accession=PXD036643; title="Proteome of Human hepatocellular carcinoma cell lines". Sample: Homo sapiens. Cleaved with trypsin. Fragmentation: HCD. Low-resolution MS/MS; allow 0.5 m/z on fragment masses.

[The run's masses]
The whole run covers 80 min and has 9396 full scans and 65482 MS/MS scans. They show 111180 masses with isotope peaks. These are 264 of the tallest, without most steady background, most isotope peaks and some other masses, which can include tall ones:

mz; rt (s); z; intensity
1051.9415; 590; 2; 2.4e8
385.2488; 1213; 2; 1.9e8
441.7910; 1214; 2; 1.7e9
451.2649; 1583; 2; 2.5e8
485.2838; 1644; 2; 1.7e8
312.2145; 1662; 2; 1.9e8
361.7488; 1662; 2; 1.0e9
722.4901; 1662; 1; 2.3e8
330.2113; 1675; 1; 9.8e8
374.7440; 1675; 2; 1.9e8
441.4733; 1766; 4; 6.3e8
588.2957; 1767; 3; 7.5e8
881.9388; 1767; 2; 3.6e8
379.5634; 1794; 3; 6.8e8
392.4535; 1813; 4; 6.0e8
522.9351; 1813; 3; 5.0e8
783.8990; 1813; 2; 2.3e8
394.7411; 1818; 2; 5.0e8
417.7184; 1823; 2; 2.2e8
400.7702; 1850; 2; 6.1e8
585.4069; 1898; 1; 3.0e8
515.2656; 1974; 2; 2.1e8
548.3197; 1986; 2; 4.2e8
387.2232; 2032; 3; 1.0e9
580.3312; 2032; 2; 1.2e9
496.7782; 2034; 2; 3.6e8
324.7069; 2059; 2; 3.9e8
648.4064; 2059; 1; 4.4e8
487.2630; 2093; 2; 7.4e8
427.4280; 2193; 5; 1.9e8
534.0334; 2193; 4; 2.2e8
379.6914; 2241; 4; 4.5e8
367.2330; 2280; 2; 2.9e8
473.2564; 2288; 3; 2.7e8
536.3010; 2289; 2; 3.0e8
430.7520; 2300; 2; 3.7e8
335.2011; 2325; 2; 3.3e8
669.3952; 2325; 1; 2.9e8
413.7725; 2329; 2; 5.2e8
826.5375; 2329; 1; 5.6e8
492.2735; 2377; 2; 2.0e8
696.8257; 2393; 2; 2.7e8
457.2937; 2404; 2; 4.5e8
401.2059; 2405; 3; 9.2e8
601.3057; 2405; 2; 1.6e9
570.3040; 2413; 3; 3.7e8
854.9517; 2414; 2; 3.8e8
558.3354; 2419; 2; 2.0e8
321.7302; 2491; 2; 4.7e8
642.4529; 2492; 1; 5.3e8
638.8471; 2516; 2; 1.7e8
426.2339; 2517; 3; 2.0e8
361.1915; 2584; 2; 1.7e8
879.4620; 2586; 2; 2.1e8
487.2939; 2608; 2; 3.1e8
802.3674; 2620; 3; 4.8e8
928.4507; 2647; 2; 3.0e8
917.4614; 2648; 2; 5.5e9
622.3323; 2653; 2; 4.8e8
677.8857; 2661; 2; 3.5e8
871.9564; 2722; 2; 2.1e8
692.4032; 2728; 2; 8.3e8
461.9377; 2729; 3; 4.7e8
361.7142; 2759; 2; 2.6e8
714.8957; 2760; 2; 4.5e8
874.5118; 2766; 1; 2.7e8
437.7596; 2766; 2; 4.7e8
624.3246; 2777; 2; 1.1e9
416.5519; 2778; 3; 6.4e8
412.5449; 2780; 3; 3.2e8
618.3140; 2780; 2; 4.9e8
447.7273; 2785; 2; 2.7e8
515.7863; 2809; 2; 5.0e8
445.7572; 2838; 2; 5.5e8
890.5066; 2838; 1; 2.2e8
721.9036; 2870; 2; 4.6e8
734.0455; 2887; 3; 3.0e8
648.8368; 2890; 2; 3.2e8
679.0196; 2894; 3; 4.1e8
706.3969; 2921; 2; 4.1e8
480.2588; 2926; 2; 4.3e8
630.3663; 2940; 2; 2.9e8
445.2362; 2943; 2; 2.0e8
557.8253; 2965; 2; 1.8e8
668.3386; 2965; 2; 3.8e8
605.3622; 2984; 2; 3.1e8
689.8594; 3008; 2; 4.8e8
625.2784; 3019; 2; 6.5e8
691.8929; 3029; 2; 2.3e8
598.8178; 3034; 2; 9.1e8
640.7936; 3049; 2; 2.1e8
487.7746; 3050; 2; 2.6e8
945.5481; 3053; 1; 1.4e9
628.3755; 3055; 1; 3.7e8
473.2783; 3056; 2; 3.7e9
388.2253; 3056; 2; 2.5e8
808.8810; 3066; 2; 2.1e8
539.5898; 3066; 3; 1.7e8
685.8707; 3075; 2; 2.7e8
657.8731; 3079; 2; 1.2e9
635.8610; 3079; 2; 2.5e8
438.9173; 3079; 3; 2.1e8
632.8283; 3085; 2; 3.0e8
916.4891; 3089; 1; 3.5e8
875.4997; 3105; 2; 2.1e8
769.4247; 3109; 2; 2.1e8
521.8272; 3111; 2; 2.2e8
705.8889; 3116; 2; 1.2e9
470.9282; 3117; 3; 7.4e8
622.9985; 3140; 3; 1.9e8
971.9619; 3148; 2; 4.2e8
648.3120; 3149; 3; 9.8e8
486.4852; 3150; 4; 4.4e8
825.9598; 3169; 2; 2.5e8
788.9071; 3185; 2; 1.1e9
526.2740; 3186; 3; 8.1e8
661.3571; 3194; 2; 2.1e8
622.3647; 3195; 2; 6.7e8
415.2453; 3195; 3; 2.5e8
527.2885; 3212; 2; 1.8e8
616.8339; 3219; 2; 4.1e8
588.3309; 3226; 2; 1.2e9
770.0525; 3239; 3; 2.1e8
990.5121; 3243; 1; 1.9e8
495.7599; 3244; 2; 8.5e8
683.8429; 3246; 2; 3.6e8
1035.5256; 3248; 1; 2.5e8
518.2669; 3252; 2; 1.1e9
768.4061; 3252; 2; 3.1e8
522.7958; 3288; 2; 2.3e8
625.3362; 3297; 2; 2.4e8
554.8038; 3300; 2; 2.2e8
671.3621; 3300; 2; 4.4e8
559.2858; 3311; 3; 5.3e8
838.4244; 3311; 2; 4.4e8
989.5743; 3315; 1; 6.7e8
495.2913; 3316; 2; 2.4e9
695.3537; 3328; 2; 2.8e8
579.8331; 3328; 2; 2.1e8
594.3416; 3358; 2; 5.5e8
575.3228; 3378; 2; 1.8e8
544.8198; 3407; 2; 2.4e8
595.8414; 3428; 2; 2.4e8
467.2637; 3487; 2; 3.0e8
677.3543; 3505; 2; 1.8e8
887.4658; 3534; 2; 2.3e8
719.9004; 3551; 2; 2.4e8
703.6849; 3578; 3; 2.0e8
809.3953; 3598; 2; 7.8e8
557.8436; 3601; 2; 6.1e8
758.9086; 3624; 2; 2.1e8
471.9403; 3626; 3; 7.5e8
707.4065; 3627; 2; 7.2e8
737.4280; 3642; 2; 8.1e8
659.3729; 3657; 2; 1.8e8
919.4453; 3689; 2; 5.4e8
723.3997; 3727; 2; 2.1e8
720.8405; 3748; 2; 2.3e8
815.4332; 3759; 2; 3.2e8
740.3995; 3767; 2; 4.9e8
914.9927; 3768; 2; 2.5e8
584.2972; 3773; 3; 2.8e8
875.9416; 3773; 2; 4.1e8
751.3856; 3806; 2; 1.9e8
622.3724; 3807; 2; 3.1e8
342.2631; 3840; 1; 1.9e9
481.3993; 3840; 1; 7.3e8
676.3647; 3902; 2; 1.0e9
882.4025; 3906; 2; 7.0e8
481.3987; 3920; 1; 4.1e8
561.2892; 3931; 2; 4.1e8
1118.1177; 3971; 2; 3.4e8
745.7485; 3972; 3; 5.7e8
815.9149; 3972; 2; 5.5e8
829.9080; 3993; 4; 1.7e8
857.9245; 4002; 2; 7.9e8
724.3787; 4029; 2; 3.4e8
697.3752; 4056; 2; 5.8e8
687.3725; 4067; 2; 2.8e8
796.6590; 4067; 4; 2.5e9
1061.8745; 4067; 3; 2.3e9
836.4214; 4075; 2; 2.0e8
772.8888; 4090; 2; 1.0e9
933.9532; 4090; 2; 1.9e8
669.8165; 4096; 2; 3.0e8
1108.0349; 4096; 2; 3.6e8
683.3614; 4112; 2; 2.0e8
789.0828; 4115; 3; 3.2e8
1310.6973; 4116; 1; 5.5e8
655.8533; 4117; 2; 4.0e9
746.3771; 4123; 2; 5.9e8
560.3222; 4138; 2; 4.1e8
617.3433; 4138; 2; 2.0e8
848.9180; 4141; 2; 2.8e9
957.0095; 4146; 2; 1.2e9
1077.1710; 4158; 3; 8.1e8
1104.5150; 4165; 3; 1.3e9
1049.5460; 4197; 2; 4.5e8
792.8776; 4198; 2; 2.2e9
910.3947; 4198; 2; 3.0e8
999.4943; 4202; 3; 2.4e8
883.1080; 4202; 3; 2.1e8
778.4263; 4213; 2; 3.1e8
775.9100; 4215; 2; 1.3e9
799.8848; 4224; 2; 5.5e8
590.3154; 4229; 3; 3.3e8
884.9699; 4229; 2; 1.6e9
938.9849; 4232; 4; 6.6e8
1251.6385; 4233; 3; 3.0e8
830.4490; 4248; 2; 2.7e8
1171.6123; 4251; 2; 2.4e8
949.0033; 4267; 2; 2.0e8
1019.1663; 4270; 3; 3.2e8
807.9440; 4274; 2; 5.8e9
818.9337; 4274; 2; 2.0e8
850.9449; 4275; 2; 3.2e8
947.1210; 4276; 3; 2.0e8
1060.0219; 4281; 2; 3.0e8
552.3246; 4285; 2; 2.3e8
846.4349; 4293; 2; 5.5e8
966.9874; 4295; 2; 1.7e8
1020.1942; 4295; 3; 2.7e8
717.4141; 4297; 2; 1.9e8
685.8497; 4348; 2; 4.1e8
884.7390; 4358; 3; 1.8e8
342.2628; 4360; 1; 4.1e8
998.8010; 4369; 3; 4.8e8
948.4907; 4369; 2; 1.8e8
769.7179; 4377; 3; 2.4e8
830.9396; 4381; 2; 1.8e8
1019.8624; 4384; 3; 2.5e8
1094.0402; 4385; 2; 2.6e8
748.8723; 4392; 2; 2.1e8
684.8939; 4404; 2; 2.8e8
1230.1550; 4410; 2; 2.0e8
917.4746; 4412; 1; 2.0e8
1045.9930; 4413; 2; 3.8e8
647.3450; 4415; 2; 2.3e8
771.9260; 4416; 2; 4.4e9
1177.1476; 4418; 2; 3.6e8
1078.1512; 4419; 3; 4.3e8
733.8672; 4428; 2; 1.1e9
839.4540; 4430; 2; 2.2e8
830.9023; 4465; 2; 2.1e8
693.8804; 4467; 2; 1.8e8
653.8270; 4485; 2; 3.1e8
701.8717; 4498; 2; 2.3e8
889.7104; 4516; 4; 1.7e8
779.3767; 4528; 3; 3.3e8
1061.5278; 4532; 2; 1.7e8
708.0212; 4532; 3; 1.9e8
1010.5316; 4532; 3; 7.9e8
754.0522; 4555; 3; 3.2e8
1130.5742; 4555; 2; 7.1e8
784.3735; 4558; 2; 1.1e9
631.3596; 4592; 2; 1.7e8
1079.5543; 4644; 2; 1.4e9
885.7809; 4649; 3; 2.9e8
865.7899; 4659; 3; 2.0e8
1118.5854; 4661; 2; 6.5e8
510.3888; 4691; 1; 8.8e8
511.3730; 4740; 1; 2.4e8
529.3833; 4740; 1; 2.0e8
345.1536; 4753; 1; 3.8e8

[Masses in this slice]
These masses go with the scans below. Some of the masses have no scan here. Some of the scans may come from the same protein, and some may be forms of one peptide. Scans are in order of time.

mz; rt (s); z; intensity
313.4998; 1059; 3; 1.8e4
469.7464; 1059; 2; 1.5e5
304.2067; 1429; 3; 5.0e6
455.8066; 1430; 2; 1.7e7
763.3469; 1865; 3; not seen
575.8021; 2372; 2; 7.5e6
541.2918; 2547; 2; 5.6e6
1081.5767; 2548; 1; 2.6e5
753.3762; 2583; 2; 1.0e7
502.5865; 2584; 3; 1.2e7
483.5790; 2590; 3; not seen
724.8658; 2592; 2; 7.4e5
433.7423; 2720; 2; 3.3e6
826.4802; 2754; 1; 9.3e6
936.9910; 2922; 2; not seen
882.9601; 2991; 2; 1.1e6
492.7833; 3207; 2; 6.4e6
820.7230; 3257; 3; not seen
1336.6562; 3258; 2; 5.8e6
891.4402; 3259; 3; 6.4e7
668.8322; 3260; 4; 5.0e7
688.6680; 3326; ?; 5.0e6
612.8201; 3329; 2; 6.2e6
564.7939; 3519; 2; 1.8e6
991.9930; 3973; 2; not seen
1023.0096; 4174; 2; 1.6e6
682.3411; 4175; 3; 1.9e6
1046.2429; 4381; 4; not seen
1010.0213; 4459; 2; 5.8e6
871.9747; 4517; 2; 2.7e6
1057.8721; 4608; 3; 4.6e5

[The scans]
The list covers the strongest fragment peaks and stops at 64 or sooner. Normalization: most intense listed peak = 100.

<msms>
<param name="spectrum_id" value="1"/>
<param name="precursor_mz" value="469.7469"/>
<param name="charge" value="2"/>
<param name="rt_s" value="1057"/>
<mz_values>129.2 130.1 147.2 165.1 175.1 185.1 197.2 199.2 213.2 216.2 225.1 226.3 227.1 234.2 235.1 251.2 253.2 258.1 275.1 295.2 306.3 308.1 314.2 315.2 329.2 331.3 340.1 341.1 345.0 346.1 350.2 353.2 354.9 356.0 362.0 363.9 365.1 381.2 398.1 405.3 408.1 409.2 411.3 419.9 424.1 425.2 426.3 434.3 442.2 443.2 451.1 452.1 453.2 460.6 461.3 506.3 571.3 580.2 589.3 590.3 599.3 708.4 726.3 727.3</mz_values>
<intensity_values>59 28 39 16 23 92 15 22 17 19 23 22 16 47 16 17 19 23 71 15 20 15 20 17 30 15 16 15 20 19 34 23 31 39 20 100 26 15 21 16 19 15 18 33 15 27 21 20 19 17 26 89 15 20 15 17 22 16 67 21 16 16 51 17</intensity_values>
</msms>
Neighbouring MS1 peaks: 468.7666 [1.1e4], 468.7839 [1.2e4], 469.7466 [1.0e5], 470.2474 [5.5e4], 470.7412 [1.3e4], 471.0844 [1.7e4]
Best hit: VIHHSMSK
ID confidence: firm, 98%
Source protein: ATP-dependent DNA helicase Q1 (RECQL, P46063)
Identified fragments: 147.2 is y1 +K, 234.2 is y2 +S, 365.1 is y3 +M, 452.1 is y4 +S, 589.3 is y5 +H, 295.2 is y5++, 726.3 is y6 +H, 363.9 is y6++, 213.2 is b2 +VI, 350.2 is b3 +H, 216.2 is y2-H2O, 185.1 is a2, 453.2 is y4 isotope, 590.3 is y5 isotope, 727.3 is y6 isotope

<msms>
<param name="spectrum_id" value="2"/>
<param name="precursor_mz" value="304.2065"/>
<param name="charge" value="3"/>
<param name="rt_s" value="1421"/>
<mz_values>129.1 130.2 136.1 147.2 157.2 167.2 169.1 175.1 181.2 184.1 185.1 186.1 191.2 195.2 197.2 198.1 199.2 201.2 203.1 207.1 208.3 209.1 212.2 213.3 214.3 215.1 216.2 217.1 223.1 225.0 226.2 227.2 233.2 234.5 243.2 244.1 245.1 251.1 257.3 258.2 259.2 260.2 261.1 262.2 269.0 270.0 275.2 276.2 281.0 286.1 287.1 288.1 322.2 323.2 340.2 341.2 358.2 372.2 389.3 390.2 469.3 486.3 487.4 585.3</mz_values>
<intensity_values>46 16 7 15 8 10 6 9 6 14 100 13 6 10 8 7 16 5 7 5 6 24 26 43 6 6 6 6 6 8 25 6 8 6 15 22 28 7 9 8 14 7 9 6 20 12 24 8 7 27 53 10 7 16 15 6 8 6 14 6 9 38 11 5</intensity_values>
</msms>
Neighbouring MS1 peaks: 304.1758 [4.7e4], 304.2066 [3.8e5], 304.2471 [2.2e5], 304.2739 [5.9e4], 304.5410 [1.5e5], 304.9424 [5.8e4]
Best hit: IVLVPNKK
ID confidence: firm, 99%
Source protein: Sterol 26-hydroxylase, mitochondrial (CYP27A1, Q02318)
Identified fragments: 147.2 is y1 +K, 275.2 is y2 +K, 389.3 is y3 +N, 486.3 is y4 +P, 585.3 is y5 +V, 129.1 is y1-H2O, 257.3 is y2-H2O, 469.3 is y4-NH3, 185.1 is a2, 195.2 is b2-H2O or y3++, 213.3 is b4++ or b2, 487.4 is y4 isotope

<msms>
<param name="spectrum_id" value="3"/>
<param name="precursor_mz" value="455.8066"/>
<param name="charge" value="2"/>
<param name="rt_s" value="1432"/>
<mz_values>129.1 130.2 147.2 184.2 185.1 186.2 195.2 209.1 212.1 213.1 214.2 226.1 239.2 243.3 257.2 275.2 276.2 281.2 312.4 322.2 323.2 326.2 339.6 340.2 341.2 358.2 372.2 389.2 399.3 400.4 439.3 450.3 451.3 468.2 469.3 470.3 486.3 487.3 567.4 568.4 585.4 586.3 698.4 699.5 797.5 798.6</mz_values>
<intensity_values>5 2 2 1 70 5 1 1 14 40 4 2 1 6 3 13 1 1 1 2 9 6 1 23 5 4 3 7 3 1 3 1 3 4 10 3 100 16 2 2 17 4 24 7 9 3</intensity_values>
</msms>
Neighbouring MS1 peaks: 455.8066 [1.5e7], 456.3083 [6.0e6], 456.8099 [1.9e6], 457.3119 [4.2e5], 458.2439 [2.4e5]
Same neutral mass as scan 2, in a different charge state and at about the same time. Shared peaks include scan 2's y1, y2, y3, y4 and y5.
Best hit: IVLVPNKK
ID confidence: firm, 99%
Source protein: Sterol 26-hydroxylase, mitochondrial (CYP27A1, Q02318)
Identified fragments: 147.2 is y1 +K, 275.2 is y2 +K, 389.2 is y3 +N, 486.3 is y4 +P, 585.4 is y5 +V, 698.4 is y6 +L, 797.5 is y7 +V, 399.3 is y7++, 213.1 is b2 +IV, 326.2 is b3 +L, 129.1 is y1-H2O, 257.2 is y2-H2O, 372.2 is y3-NH3, 469.3 is y4-NH3, 567.4 is y5-H2O, 195.2 is b2-H2O, 185.1 is a2, 470.3 is y4-NH3 isotope, 487.3 is y4 isotope, 586.3 is y5 isotope, 699.5 is y6 isotope, 798.6 is y7 isotope

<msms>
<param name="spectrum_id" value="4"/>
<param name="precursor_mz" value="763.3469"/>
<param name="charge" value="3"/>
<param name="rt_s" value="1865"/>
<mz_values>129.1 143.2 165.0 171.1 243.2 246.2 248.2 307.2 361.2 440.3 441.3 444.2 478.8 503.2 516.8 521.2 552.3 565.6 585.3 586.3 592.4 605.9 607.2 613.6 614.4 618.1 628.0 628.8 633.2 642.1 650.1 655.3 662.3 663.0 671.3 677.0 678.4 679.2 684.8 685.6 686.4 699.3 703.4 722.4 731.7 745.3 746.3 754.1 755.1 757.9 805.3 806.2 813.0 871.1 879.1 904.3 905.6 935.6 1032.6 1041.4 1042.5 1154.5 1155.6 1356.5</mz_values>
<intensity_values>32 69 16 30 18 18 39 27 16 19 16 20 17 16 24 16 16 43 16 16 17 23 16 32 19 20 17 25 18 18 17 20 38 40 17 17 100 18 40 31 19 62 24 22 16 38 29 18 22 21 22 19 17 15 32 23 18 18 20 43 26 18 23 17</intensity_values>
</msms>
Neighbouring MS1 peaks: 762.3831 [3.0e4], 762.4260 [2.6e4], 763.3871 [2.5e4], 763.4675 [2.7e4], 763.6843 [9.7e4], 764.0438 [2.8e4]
Best hit: AVSC(cam)LNQASTTLHVNC(cam)SHC(cam)K isolated at M+1
ID confidence: good, 85%
Source protein: GATOR2 complex protein WDR24 (WDR24, Q96S15)
Identified fragments: 307.2 is y2 +C(cam)K, 444.2 is y3 +H, 805.3 is y6 +NC(cam)S, 904.3 is y7 +V, 1041.4 is y8 +H, 521.2 is y8++, 1154.5 is y9 +L, 1356.5 is y11 +TT, 722.4 is y12++ +S, 757.9 is y13++ +A, 935.6 is y16++ +LNQ, 171.1 is b2 +AV, 1032.6 is b10, 516.8 is b10++, 129.1 is y1-H2O, 813.0 is y14-H2O++, 143.2 is a2, 879.1 is b16++ or y15++, 1042.5 is y8 isotope

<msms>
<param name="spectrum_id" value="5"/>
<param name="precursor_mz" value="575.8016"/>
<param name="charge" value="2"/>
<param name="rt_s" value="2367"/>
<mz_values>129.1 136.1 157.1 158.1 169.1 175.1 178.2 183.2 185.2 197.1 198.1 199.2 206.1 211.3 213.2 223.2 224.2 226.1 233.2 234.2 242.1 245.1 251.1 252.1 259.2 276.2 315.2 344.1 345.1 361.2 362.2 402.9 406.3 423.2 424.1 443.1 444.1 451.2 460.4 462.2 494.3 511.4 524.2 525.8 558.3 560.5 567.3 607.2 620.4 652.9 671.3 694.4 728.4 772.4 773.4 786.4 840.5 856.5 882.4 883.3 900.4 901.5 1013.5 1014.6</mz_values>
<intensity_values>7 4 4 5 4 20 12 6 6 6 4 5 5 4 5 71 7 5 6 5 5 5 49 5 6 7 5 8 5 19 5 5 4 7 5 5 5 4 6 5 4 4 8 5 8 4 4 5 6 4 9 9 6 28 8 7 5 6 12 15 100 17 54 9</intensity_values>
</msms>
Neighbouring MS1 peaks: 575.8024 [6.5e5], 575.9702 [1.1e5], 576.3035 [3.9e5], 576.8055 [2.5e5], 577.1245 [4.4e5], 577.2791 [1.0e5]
Best hit: HLQTFTFTR
ID confidence: firm, 99%
Source protein: Extended synaptotagmin-1 (ESYT1, Q9BSJ8)
Identified fragments: 175.1 is y1 +R, 276.2 is y2 +T, 423.2 is y3 +F, 524.2 is y4 +T, 671.3 is y5 +F, 772.4 is y6 +T, 900.4 is y7 +Q, 1013.5 is y8 +L, 251.1 is b2 +HL, 728.4 is b6, 157.1 is y1-H2O, 158.1 is y1-NH3, 259.2 is y2-NH3, 406.3 is y3-NH3, 882.4 is y7-H2O, 883.3 is y7-NH3, 233.2 is b2-H2O, 361.2 is b3-H2O, 462.2 is b4-H2O, 223.2 is a2, 773.4 is y6 isotope, 901.5 is y7 isotope, 1014.6 is y8 isotope

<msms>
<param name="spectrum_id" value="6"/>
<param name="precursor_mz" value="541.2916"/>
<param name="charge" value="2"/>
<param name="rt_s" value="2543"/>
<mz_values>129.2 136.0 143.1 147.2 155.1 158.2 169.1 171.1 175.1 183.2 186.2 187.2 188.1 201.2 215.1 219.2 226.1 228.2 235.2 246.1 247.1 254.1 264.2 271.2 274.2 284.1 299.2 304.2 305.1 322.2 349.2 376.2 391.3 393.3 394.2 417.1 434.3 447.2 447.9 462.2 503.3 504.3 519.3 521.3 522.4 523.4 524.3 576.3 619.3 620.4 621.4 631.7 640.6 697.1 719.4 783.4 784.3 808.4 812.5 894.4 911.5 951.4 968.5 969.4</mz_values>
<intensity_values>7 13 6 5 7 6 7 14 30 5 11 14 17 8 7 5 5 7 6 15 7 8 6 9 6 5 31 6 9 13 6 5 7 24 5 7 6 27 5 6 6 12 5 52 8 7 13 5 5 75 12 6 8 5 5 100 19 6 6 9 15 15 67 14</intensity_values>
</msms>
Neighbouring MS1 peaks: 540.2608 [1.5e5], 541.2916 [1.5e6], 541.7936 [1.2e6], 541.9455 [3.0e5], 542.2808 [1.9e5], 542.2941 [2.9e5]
Best hit: LGKGFGAFER
ID confidence: firm, 99%
Source protein: Protein AATF (AATF, Q9NY61)
Identified fragments: 175.1 is y1 +R, 304.2 is y2 +E, 783.4 is y7, 911.5 is y8 +K, 968.5 is y9 +G, 171.1 is b2 +LG, 299.2 is b3 +K, 503.3 is b5 +GF, 158.2 is y1-NH3, 504.3 is y4-H2O, 894.4 is y8-NH3, 447.2 is y8-H2O++, 951.4 is y9-NH3, 143.1 is a2, 271.2 is a3, 784.3 is y7 isotope, 969.4 is y9 isotope

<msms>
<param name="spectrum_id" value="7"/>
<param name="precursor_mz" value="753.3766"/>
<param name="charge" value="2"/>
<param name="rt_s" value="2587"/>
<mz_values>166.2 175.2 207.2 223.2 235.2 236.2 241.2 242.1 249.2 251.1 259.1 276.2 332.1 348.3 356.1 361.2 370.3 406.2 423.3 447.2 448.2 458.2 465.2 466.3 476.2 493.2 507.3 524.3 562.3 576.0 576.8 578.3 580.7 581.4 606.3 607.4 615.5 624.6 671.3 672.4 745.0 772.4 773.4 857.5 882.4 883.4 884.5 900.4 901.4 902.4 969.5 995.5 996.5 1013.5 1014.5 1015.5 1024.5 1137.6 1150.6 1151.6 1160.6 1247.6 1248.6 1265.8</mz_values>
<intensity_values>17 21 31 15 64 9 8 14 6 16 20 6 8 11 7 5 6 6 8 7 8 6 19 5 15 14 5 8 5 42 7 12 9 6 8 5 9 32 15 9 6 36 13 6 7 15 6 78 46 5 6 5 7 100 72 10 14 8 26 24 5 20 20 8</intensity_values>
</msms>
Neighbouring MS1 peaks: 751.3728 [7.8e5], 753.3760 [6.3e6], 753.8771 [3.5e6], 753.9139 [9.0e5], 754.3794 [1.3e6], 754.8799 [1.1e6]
Relative to scan 5, the neutral mass is about 355.15 Da heavier. The peaks in common include that scan's y1, y2, y3, y4, y5, y6, y7 and y8. Shifted by that mass: that scan's b2 to 606.3 (b6 here).
Best hit: GSNPHLQTFTFTR
ID confidence: firm, 99%
Source protein: Extended synaptotagmin-1 (ESYT1, Q9BSJ8)
Identified fragments: 175.2 is y1 +R, 276.2 is y2 +T, 423.3 is y3 +F, 524.3 is y4 +T, 671.3 is y5 +F, 772.4 is y6 +T, 900.4 is y7 +Q, 1013.5 is y8 +L, 1150.6 is y9 +H, 576.0 is y9++, 1247.6 is y10 +P, 624.6 is y10++, 259.1 is b3 +GSN, 356.1 is b4 +P, 493.2 is b5 +H, 606.3 is b6 +L, 406.2 is y3-NH3, 882.4 is y7-H2O, 883.4 is y7-NH3, 995.5 is y8-H2O, 996.5 is y8-NH3, 241.2 is b3-H2O, 242.1 is b3-NH3, 476.2 is b5-NH3, 465.2 is a5, 578.3 is a6, 773.4 is y6 isotope, 884.5 is y7-NH3 isotope, 901.4 is y7 isotope, 1014.5 is y8 isotope, 1151.6 is y9 isotope

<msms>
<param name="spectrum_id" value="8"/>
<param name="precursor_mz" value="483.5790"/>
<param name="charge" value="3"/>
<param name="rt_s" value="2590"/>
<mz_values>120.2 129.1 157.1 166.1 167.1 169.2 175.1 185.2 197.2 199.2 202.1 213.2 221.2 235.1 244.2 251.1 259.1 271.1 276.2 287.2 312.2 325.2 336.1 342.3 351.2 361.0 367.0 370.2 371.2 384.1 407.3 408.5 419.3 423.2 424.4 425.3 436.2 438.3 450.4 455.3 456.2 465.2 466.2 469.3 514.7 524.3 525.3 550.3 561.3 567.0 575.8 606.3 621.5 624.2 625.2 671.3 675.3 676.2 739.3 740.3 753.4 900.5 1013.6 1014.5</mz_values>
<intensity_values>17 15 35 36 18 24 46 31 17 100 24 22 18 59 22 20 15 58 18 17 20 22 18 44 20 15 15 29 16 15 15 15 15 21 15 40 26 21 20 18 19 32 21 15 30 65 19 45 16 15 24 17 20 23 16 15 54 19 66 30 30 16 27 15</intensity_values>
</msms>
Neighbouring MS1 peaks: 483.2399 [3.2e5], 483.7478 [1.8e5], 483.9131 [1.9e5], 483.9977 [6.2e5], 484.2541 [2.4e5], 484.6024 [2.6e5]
Relative to scan 7, the neutral mass is about 57.02 Da lighter. Recurring here: that scan's y2, y3, y4, y5, y7, y8, y9++ and y10++. Moved by the same mass: scan 7's b3 to 202.1 (b2 here), b5 to 436.2 (b4 here).
Best hit: SNPHLQTFTFTR
ID confidence: firm, 99%
Source protein: Extended synaptotagmin-1 (ESYT1, Q9BSJ8)
Identified fragments: 175.1 is y1 +R, 276.2 is y2 +T, 423.2 is y3 +F, 524.3 is y4 +T, 671.3 is y5 +F, 900.5 is y7 +QT, 1013.6 is y8 +L, 575.8 is y9++ +H, 624.2 is y10++ +P, 202.1 is b2 +SN, 436.2 is b4 +PH, 157.1 is y1-H2O, 259.1 is y2-NH3, 271.1 is a3, 120.2 is imm F, 525.3 is y4 isotope, 1014.5 is y8 isotope

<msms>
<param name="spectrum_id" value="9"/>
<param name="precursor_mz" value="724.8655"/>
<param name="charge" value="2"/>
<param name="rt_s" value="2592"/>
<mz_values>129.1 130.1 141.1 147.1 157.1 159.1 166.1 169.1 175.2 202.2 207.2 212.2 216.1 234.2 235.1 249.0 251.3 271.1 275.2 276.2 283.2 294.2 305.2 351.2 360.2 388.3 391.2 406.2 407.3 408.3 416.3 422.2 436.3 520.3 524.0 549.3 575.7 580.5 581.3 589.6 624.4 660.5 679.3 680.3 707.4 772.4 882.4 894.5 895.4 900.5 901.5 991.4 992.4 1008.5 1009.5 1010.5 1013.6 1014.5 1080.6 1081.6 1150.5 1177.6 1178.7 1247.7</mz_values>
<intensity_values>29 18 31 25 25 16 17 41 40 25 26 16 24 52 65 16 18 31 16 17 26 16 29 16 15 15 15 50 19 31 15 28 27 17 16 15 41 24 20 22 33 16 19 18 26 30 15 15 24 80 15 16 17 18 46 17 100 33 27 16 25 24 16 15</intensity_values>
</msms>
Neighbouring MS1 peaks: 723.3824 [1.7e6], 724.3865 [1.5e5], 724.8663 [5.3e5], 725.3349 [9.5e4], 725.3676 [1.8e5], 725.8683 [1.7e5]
The same neutral mass as scan 8, in a different charge state and at about the same time. Recurring here: that scan's b2, b4, y1, y2, y7, y8, y9++ and y10++.
Best hit: SNPHLQTFTFTR
ID confidence: firm, 99%
Source protein: Extended synaptotagmin-1 (ESYT1, Q9BSJ8)
Identified fragments: 175.2 is y1 +R, 276.2 is y2 +T, 772.4 is y6, 900.5 is y7 +Q, 1013.6 is y8 +L, 1150.5 is y9 +H, 575.7 is y9++, 1247.7 is y10 +P, 624.4 is y10++, 202.2 is b2 +SN, 436.3 is b4 +PH, 549.3 is b5 +L, 157.1 is y1-H2O, 406.2 is y3-NH3, 882.4 is y7-H2O, 1008.5 is b9-H2O, 1009.5 is b9-NH3, 271.1 is a3, 408.3 is a4, 407.3 is y3-NH3 isotope, 901.5 is y7 isotope, 1010.5 is b9-NH3 isotope, 1014.5 is y8 isotope

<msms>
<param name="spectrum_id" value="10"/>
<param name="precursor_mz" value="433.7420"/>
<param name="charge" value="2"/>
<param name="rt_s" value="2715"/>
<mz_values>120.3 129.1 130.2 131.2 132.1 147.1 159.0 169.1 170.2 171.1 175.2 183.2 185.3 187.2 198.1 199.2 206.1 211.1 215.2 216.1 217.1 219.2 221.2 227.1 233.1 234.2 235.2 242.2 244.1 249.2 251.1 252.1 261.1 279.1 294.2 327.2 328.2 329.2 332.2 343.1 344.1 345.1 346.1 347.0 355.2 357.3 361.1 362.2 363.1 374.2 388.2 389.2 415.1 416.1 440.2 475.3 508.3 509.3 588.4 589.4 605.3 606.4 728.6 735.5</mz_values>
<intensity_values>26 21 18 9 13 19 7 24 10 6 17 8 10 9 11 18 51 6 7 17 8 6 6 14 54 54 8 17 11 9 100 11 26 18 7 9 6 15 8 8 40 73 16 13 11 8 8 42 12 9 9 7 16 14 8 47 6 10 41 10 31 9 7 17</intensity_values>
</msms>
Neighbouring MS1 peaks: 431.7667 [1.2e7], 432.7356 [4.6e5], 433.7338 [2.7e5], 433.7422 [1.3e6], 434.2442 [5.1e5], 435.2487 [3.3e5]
Best hit: MFILQSK
ID confidence: tentative, 50%
Alternative assignments: MFLIQSK, tentative, 50%
The sequence fits with Ile and with Leu.
Source protein: Inactive dipeptidyl peptidase 10 (DPP10, Q8N608) (or a close relative)
Identified fragments for the first candidate: 147.1 is y1 +K, 234.2 is y2 +S, 362.2 is y3 +Q, 475.3 is y4 +L, 588.4 is y5 +I, 735.5 is y6 +F, 279.1 is b2 +MF, 129.1 is y1-H2O, 216.1 is y2-H2O, 261.1 is b2-H2O, 374.2 is b3-H2O, 251.1 is a2, 363.1 is y3 isotope, 589.4 is y5 isotope

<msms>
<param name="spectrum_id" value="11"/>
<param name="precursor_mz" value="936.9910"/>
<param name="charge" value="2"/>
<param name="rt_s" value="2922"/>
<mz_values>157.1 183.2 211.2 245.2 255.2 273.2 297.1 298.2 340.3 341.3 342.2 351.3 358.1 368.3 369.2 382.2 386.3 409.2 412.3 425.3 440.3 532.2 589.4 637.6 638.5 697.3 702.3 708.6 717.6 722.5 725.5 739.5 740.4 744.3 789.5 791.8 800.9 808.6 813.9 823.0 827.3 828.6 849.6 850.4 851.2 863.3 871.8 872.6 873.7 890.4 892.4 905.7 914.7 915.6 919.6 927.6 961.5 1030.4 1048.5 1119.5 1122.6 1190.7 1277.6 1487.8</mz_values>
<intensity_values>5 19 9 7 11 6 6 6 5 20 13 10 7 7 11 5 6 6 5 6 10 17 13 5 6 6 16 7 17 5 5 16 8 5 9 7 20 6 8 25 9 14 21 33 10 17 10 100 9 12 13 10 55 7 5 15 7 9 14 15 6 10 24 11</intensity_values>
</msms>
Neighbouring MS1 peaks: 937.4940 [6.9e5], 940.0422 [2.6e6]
Best hit: LGGSAPISAASATSLGHFTK
ID confidence: firm, 99%
Source protein: Serine/threonine-protein kinase WNK1 (WNK1, Q9H4A3)
Identified fragments: 532.2 is y4, 589.4 is y5 +G, 702.3 is y6 +L, 789.5 is y7 +S, 890.4 is y8 +T, 961.5 is y9 +A, 1048.5 is y10 +S, 1119.5 is y11 +A, 1190.7 is y12 +A, 1277.6 is y13 +S, 1487.8 is y15 +PI, 744.3 is y15++, 386.3 is b5, 1030.4 is y10-H2O, 297.1 is b4-H2O, 298.2 is b4-NH3, 368.3 is b5-H2O, 358.1 is a5

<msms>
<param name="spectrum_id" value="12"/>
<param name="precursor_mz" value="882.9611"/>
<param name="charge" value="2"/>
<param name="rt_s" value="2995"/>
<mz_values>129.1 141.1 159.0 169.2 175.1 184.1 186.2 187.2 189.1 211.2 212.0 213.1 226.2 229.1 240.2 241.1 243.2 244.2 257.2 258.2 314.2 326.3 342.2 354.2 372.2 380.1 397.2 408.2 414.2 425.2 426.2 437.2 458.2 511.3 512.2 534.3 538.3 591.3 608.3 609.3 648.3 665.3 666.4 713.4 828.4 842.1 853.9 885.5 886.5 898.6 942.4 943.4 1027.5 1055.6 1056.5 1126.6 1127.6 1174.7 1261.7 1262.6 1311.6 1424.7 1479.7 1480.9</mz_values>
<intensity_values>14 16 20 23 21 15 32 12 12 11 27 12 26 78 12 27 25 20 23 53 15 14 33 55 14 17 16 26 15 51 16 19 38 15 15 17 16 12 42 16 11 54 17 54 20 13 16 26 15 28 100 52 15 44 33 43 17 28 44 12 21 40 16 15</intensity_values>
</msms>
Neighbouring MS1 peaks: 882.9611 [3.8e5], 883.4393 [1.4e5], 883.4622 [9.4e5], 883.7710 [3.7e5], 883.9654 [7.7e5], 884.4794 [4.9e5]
Best hit: RSKLGESQTLQQFSR
ID confidence: speculative, 25%
Alternative assignments: EGPVLATSSGAGVFKMGR isolated at M+1, speculative, 10%
More than one sequence is compatible with the scan.
Identified fragments for the first candidate: 175.1 is y1 +R, 665.3 is y5, 372.2 is b3 +RSK, 648.3 is y5-NH3, 226.2 is b2-H2O, 354.2 is b3-H2O, 129.1 is a1, 666.4 is y5 isotope

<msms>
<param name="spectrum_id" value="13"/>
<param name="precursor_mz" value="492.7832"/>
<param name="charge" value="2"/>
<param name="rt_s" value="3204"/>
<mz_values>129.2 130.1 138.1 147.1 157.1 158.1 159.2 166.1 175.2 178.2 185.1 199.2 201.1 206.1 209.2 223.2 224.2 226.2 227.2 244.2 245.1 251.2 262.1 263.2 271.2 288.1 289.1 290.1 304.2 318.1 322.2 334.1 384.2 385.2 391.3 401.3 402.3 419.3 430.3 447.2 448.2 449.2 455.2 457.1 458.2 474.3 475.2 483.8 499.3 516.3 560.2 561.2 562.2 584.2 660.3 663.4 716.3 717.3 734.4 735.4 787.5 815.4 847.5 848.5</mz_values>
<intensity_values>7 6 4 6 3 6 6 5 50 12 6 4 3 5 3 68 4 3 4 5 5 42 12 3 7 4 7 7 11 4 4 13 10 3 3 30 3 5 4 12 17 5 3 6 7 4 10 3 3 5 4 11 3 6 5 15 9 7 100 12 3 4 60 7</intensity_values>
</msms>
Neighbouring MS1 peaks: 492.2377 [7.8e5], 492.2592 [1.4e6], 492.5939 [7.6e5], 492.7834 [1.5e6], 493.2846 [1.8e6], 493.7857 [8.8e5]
Best hit: HLAFDILR
ID confidence: firm, 99%
Source protein: Monocarboxylate transporter 6 (SLC16A5, O15375)
Identified fragments: 175.2 is y1 +R, 288.1 is y2 +L, 401.3 is y3 +I, 516.3 is y4 +D, 663.4 is y5 +F, 734.4 is y6 +A, 847.5 is y7 +L, 251.2 is b2 +HL, 322.2 is b3 +A, 584.2 is b5 +FD, 157.1 is y1-H2O, 158.1 is y1-NH3, 271.2 is y2-NH3, 384.2 is y3-NH3, 499.3 is y4-NH3, 304.2 is b3-H2O, 223.2 is a2, 385.2 is y3-NH3 isotope, 402.3 is y3 isotope, 735.4 is y6 isotope, 848.5 is y7 isotope

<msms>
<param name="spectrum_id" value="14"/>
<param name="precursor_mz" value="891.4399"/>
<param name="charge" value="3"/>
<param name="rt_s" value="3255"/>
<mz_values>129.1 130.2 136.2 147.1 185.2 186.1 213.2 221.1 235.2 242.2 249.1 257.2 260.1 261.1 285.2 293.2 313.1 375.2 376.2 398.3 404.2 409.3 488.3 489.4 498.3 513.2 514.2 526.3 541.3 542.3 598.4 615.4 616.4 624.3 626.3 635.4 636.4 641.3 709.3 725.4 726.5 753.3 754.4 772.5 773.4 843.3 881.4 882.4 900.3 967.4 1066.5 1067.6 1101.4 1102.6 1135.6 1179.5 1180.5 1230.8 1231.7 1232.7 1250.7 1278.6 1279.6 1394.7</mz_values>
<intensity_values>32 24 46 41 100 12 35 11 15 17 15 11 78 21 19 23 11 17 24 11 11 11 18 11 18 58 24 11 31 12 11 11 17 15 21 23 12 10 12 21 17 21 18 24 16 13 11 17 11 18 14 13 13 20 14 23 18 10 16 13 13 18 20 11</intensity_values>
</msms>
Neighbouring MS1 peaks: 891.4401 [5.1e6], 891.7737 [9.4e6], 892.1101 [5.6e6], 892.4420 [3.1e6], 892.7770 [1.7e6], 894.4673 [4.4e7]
Best hit: LVSGMQHPGSAGGVYETTQHFIDIK
ID confidence: firm, 99%
Source protein: Protein ERGIC-53 (LMAN1, P49257)
Identified fragments: 147.1 is y1 +K, 260.1 is y2 +I, 375.2 is y3 +D, 635.4 is y5 +FI, 772.5 is y6 +H, 900.3 is y7 +Q, 1102.6 is y9 +TT, 1231.7 is y10 +E, 1394.7 is y11 +Y, 1230.8 is y23++, 213.2 is b2 +LV, 753.3 is b7, 1179.5 is b13, 1278.6 is b14 +V, 129.1 is y1-H2O, 242.2 is y2-H2O, 598.4 is b6-H2O, 185.2 is a2, 488.3 is y4 or b5, 616.4 is b6 or y10++, 136.2 is imm Y, 636.4 is y5 isotope, 1180.5 is b13 isotope, 1232.7 is y10 isotope

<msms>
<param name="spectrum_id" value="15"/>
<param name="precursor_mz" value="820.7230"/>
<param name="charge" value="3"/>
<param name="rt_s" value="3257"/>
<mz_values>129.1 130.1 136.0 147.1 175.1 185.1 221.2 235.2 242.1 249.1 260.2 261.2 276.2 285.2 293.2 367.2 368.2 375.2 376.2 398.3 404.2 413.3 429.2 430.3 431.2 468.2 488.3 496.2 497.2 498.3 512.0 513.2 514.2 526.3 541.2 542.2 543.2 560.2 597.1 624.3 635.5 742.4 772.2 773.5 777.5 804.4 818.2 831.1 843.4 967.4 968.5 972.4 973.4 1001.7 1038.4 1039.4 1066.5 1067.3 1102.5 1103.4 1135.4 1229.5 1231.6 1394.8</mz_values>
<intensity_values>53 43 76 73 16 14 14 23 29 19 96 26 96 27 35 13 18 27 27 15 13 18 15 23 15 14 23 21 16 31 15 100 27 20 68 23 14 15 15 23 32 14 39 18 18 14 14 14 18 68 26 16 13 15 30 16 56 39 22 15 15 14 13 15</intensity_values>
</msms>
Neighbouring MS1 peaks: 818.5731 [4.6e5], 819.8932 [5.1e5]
Compared with scan 14, this peptide measures about 212.15 Da lighter. The peaks in common include scan 14's y1, y2, y3, y5, y9, y10 and y11. Moved by the same mass: scan 14's b7 to 541.2 (b5 here), b13 to 967.4 (b11 here), b14 to 1066.5 (b12 here).
Best hit: SGMQHPGSAGGVYETTQHFIDIK
ID confidence: firm, 99%
Source protein: Protein ERGIC-53 (LMAN1, P49257)
Identified fragments: 147.1 is y1 +K, 260.2 is y2 +I, 375.2 is y3 +D, 488.3 is y4 +I, 635.5 is y5 +F, 1001.7 is y8 +TQH, 1102.5 is y9 +T, 1231.6 is y10 +E, 1394.8 is y11 +Y, 804.4 is y14++ +GGV, 276.2 is b3 +SGM, 404.2 is b4 +Q, 541.2 is b5 +H, 967.4 is b11, 1066.5 is b12 +V, 1229.5 is b13 +Y, 129.1 is y1-H2O, 242.1 is y2-H2O, 831.1 is y15-H2O++, 513.2 is a5, 136.0 is imm Y, 542.2 is b5 isotope, 968.5 is b11 isotope, 1067.3 is b12 isotope, 1103.4 is y9 isotope

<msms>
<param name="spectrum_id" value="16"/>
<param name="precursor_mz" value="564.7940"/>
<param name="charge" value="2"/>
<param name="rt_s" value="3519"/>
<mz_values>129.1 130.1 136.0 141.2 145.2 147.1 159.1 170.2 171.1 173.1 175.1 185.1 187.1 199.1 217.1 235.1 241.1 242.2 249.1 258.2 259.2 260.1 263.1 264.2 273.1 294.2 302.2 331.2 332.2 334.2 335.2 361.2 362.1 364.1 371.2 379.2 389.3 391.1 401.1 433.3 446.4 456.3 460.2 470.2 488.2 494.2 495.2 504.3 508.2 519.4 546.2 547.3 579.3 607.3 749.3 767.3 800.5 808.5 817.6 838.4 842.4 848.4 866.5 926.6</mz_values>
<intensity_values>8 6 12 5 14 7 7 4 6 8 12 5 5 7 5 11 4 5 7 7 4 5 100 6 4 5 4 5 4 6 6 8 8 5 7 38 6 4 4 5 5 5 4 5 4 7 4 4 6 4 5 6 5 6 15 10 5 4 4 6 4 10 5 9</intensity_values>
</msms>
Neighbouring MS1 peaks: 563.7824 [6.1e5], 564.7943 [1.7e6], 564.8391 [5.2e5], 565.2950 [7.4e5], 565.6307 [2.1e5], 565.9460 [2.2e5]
Best hit: IQHPFGSVPF
ID confidence: firm, 98%
Source protein: Sterol 26-hydroxylase, mitochondrial (CYP27A1, Q02318)
Identified fragments: 263.1 is y2 +PF, 242.2 is b2 +IQ, 379.2 is b3 +H, 767.3 is b7, 866.5 is b8 +V, 488.2 is y5-H2O, 361.2 is b3-H2O, 749.3 is b7-H2O, 848.4 is b8-H2O

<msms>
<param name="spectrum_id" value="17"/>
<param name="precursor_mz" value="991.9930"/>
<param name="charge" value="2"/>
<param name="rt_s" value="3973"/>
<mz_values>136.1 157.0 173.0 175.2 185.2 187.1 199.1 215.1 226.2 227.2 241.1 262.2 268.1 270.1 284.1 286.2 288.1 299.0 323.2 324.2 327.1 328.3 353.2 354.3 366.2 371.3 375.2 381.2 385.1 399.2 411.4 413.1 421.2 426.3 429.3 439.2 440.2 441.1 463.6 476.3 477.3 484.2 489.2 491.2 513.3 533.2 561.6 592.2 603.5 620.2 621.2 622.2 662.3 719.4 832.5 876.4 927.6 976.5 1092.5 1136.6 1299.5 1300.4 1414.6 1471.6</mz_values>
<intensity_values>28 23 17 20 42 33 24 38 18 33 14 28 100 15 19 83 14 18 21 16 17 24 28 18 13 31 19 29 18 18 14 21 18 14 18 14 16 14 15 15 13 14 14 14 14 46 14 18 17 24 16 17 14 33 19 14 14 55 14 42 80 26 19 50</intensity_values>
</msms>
Best hit: LATLLGDYC(cam)GSLGEGTISR
ID confidence: firm, 99%
Source protein: AP-4 complex subunit mu-1 (AP4M1, O00189)
Identified fragments: 175.2 is y1 +R, 262.2 is y2 +S, 375.2 is y3 +I, 476.3 is y4 +T, 533.2 is y5 +G, 662.3 is y6 +E, 719.4 is y7 +G, 832.5 is y8 +L, 976.5 is y10 +GS, 1136.6 is y11 +C(cam), 1299.5 is y12 +Y, 1414.6 is y13 +D, 1471.6 is y14 +G, 185.2 is b2 +LA, 286.2 is b3 +T, 399.2 is b4 +L, 268.1 is b3-H2O, 381.2 is b4-H2O, 371.3 is a4, 157.0 is a2 or y1-H2O, 136.1 is imm Y, 1300.4 is y12 isotope

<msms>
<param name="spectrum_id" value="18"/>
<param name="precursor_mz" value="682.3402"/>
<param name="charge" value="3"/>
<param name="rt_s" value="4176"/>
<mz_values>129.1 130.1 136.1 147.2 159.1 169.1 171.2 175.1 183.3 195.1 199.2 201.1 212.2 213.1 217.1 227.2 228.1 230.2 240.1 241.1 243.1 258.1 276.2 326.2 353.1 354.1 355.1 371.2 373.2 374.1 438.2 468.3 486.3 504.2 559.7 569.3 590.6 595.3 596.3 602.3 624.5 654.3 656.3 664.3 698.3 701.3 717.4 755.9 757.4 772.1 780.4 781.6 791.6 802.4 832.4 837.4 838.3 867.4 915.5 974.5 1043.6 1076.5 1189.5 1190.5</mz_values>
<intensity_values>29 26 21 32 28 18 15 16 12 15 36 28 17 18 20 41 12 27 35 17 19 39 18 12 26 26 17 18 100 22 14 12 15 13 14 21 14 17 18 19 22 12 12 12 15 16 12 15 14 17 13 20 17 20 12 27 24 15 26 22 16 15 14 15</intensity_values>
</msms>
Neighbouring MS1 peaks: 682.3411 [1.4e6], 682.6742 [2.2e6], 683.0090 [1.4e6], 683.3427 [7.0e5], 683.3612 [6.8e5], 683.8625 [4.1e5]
Best hit: QELIEASNWHGFFLPEK
ID confidence: firm, 99%
Source protein: Elongator complex protein 4 (ELP4, Q96EB1)
Identified fragments: 147.2 is y1 +K, 276.2 is y2 +E, 373.2 is y3 +P, 486.3 is y4 +L, 780.4 is y6 +FF, 837.4 is y7 +G, 974.5 is y8 +H, 781.6 is y13++, 258.1 is b2 +QE, 371.2 is b3 +L, 240.1 is b2-H2O, 353.1 is b3-H2O, 595.3 is b5-H2O, 867.4 is b8-H2O, 1190.5 is b10-H2O, 230.2 is a2, 656.3 is a6, 159.1 is imm W, 374.1 is y3 isotope

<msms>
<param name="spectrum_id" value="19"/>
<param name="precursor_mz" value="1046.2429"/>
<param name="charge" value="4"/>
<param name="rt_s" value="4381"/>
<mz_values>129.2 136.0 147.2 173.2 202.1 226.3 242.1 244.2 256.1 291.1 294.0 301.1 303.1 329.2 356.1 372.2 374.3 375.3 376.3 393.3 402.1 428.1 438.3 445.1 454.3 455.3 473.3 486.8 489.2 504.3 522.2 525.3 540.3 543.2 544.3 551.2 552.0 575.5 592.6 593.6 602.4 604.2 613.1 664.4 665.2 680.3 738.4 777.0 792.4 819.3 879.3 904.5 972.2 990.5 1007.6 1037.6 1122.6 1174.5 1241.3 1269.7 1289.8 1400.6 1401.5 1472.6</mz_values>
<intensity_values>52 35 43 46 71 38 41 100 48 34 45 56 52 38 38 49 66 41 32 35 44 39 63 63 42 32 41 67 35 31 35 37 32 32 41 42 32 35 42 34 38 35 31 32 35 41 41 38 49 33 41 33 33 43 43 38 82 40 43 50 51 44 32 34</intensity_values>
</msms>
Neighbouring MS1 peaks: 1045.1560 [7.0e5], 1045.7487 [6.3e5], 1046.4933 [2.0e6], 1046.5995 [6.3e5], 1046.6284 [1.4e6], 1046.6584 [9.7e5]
Best hit: SNTQGPAYSHLTEFAPPPTPMVDHLVASNPFEDDFGAPK
ID confidence: good, 90%
Source protein: Pygopus homolog 2 (PYGO2, Q9BRQ0)
Identified fragments: 147.2 is y1 +K, 244.2 is y2 +P, 372.2 is y4 +GA, 1122.6 is y10, 1241.3 is y23++, 1289.8 is y24++ +P, 202.1 is b2 +SN, 303.1 is b3 +T, 819.3 is b8, 136.0 is imm Y

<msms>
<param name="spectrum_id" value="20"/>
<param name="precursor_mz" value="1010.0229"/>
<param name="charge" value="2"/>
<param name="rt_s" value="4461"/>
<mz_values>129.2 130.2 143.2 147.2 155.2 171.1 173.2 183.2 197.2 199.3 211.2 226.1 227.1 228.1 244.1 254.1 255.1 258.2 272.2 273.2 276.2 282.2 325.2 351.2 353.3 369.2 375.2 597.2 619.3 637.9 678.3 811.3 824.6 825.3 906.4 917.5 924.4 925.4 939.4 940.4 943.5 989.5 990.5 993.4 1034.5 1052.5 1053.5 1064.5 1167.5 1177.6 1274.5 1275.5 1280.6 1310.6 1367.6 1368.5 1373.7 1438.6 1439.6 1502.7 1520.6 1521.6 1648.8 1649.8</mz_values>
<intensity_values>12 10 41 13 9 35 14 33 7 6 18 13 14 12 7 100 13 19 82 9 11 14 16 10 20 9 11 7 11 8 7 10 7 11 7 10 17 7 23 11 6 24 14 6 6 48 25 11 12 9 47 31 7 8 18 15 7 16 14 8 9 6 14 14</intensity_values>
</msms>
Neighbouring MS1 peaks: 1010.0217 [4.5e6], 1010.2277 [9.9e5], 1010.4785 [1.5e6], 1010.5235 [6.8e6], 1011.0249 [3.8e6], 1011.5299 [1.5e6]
Best hit: GLTVPIASIDIPSGWDVEK, carrying a sodium ion in place of a proton (+21.982 Da) at an undetermined site
ID confidence: good, 90%
Source protein: NAD(P)H-hydrate epimerase (NAXE, Q8NCW5)
Identified fragments: 147.2 is y1 +K, 276.2 is y2 +E, 375.2 is y3 +V, 917.5 is y8, 1167.5 is y10 +D(na)I, 1280.6 is y11 +I, 1367.6 is y12 +S, 1438.6 is y13 +A, 1648.8 is y15 +PI, 171.1 is b2 +GL, 272.2 is b3 +T, 989.5 is b10, 129.2 is y1-H2O, 258.2 is y2-H2O, 254.1 is b3-H2O, 353.3 is b4-H2O, 143.2 is a2, 244.1 is a3, 990.5 is b10 isotope, 1368.5 is y12 isotope, 1439.6 is y13 isotope, 1649.8 is y15 isotope

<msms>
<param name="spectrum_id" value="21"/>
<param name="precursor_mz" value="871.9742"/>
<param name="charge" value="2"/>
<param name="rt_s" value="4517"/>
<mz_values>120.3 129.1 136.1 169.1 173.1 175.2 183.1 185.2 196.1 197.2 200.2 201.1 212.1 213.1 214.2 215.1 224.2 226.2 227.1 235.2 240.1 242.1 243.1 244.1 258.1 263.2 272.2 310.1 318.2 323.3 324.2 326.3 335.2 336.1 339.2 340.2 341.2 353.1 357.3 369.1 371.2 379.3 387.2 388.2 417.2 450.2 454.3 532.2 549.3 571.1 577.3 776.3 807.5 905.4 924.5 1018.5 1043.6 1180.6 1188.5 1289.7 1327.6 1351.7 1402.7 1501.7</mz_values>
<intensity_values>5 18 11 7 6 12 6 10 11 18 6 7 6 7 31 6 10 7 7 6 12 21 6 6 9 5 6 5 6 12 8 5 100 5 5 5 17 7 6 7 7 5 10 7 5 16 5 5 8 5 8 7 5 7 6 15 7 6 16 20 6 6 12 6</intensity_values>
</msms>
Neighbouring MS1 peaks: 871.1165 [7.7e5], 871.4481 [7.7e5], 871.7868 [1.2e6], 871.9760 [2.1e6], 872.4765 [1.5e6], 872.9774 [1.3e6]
Best hit: QIVLTGILEQVVN(deam)C(cam)R
ID confidence: firm, 99%
Source protein: Vacuolar protein sorting-associated protein 35 (VPS35, Q96QK1)
Identified fragments: 175.2 is y1 +R, 335.2 is y2 +C(cam), 450.2 is y3 +N(deam), 549.3 is y4 +V, 776.3 is y6 +QV, 905.4 is y7 +E, 1018.5 is y8 +L, 1188.5 is y10 +GI, 1289.7 is y11 +T, 1402.7 is y12 +L, 1501.7 is y13 +V, 242.1 is b2 +QI, 341.2 is b3 +V, 454.3 is b4 +L, 318.2 is y2-NH3, 532.2 is y4-NH3, 224.2 is b2-H2O, 323.3 is b3-H2O, 214.2 is a2

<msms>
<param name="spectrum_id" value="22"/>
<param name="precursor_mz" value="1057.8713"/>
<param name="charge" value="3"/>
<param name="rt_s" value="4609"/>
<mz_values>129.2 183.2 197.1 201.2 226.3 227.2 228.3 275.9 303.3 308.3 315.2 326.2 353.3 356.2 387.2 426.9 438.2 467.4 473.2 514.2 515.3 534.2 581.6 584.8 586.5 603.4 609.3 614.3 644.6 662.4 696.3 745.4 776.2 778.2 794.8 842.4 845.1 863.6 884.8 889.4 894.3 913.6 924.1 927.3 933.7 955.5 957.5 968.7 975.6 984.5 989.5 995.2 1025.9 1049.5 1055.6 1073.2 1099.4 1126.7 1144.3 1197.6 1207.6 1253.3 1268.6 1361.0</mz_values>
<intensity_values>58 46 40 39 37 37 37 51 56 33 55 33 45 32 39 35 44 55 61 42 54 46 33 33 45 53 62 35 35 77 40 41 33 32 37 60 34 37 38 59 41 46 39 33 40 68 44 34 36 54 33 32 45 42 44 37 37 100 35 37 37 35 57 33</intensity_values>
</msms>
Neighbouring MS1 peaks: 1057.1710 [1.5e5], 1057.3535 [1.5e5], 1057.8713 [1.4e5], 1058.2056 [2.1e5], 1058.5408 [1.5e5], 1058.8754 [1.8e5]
Best hit: AEWQTEPQEPPIPESLAAAAAAAQQLQVAR
ID confidence: good, 90%
Source protein: Zinc finger C4H2 domain-containing protein (ZC4H2, Q9NQZ6)
Identified fragments: 473.2 is y4, 586.5 is y5 +L, 913.6 is y8 +AQQ, 984.5 is y9 +A, 1055.6 is y10 +A, 1126.7 is y11 +A, 1268.6 is y13 +AA, 201.2 is b2 +AE, 387.2 is b3 +W, 515.3 is b4 +Q, 745.4 is b6 +TE, 842.4 is b7 or y7

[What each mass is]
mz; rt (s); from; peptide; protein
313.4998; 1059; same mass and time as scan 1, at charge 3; VIHHSMSK; RECQL
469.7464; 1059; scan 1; VIHHSMSK; RECQL
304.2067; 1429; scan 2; IVLVPNKK; CYP27A1
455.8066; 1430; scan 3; IVLVPNKK; CYP27A1
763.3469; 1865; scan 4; AVSC(cam)LNQASTTLHVNC(cam)SHC(cam)K isolated at M+1; WDR24
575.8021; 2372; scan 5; HLQTFTFTR; ESYT1
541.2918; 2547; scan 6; LGKGFGAFER; AATF
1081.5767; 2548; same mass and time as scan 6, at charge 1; LGKGFGAFER; AATF
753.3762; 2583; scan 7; GSNPHLQTFTFTR; ESYT1
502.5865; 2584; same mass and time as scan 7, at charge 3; GSNPHLQTFTFTR; ESYT1
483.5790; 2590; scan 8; SNPHLQTFTFTR; ESYT1
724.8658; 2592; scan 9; SNPHLQTFTFTR; ESYT1
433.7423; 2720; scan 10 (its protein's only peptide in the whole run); MFILQSK (I or L uncertain); DPP10 (or a close relative) (rests on one peptide)
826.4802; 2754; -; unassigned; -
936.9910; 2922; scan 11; LGGSAPISAASATSLGHFTK; WNK1
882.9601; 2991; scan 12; RSKLGESQTLQQFSR (only a guess); -
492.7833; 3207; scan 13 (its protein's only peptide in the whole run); HLAFDILR; SLC16A5 (rests on one peptide)
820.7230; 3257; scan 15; SGMQHPGSAGGVYETTQHFIDIK; LMAN1
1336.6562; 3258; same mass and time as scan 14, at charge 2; LVSGMQHPGSAGGVYETTQHFIDIK; LMAN1
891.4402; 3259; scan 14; LVSGMQHPGSAGGVYETTQHFIDIK; LMAN1
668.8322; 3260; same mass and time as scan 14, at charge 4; LVSGMQHPGSAGGVYETTQHFIDIK; LMAN1
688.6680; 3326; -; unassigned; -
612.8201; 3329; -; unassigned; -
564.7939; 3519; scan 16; IQHPFGSVPF; CYP27A1
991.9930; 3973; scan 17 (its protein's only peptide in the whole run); LATLLGDYC(cam)GSLGEGTISR; AP4M1 (rests on one peptide)
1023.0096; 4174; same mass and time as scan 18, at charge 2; QELIEASNWHGFFLPEK; ELP4
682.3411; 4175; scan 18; QELIEASNWHGFFLPEK; ELP4
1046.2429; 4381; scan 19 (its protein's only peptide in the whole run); SNTQGPAYSHLTEFAPPPTPMVDHLVASNPFEDDFGAPK; PYGO2 (rests on one peptide)
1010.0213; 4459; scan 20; GLTVPIASIDIPSGWDVEK and a sodium ion in place of a proton (+21.982 Da), position not fixed by the fragments; NAXE
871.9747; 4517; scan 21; QIVLTGILEQVVN(deam)C(cam)R; VPS35
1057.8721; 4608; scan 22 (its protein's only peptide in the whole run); AEWQTEPQEPPIPESLAAAAAAAQQLQVAR; ZC4H2 (rests on one peptide)

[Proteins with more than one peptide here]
- Scans 2, 3 and 16: 2 peptides of Sterol 26-hydroxylase, mitochondrial (CYP27A1, Q02318). These scans cover residues 460-469 and 514-521 of its 531 residues.
- Scans 5, 7, 8 and 9: 3 peptides of Extended synaptotagmin-1 (ESYT1, Q9BSJ8). These scans cover residues 171-183 of its 1104 residues.
- Scans 14 and 15: 2 peptides of Protein ERGIC-53 (LMAN1, P49257). These scans cover residues 416-440 of its 510 residues.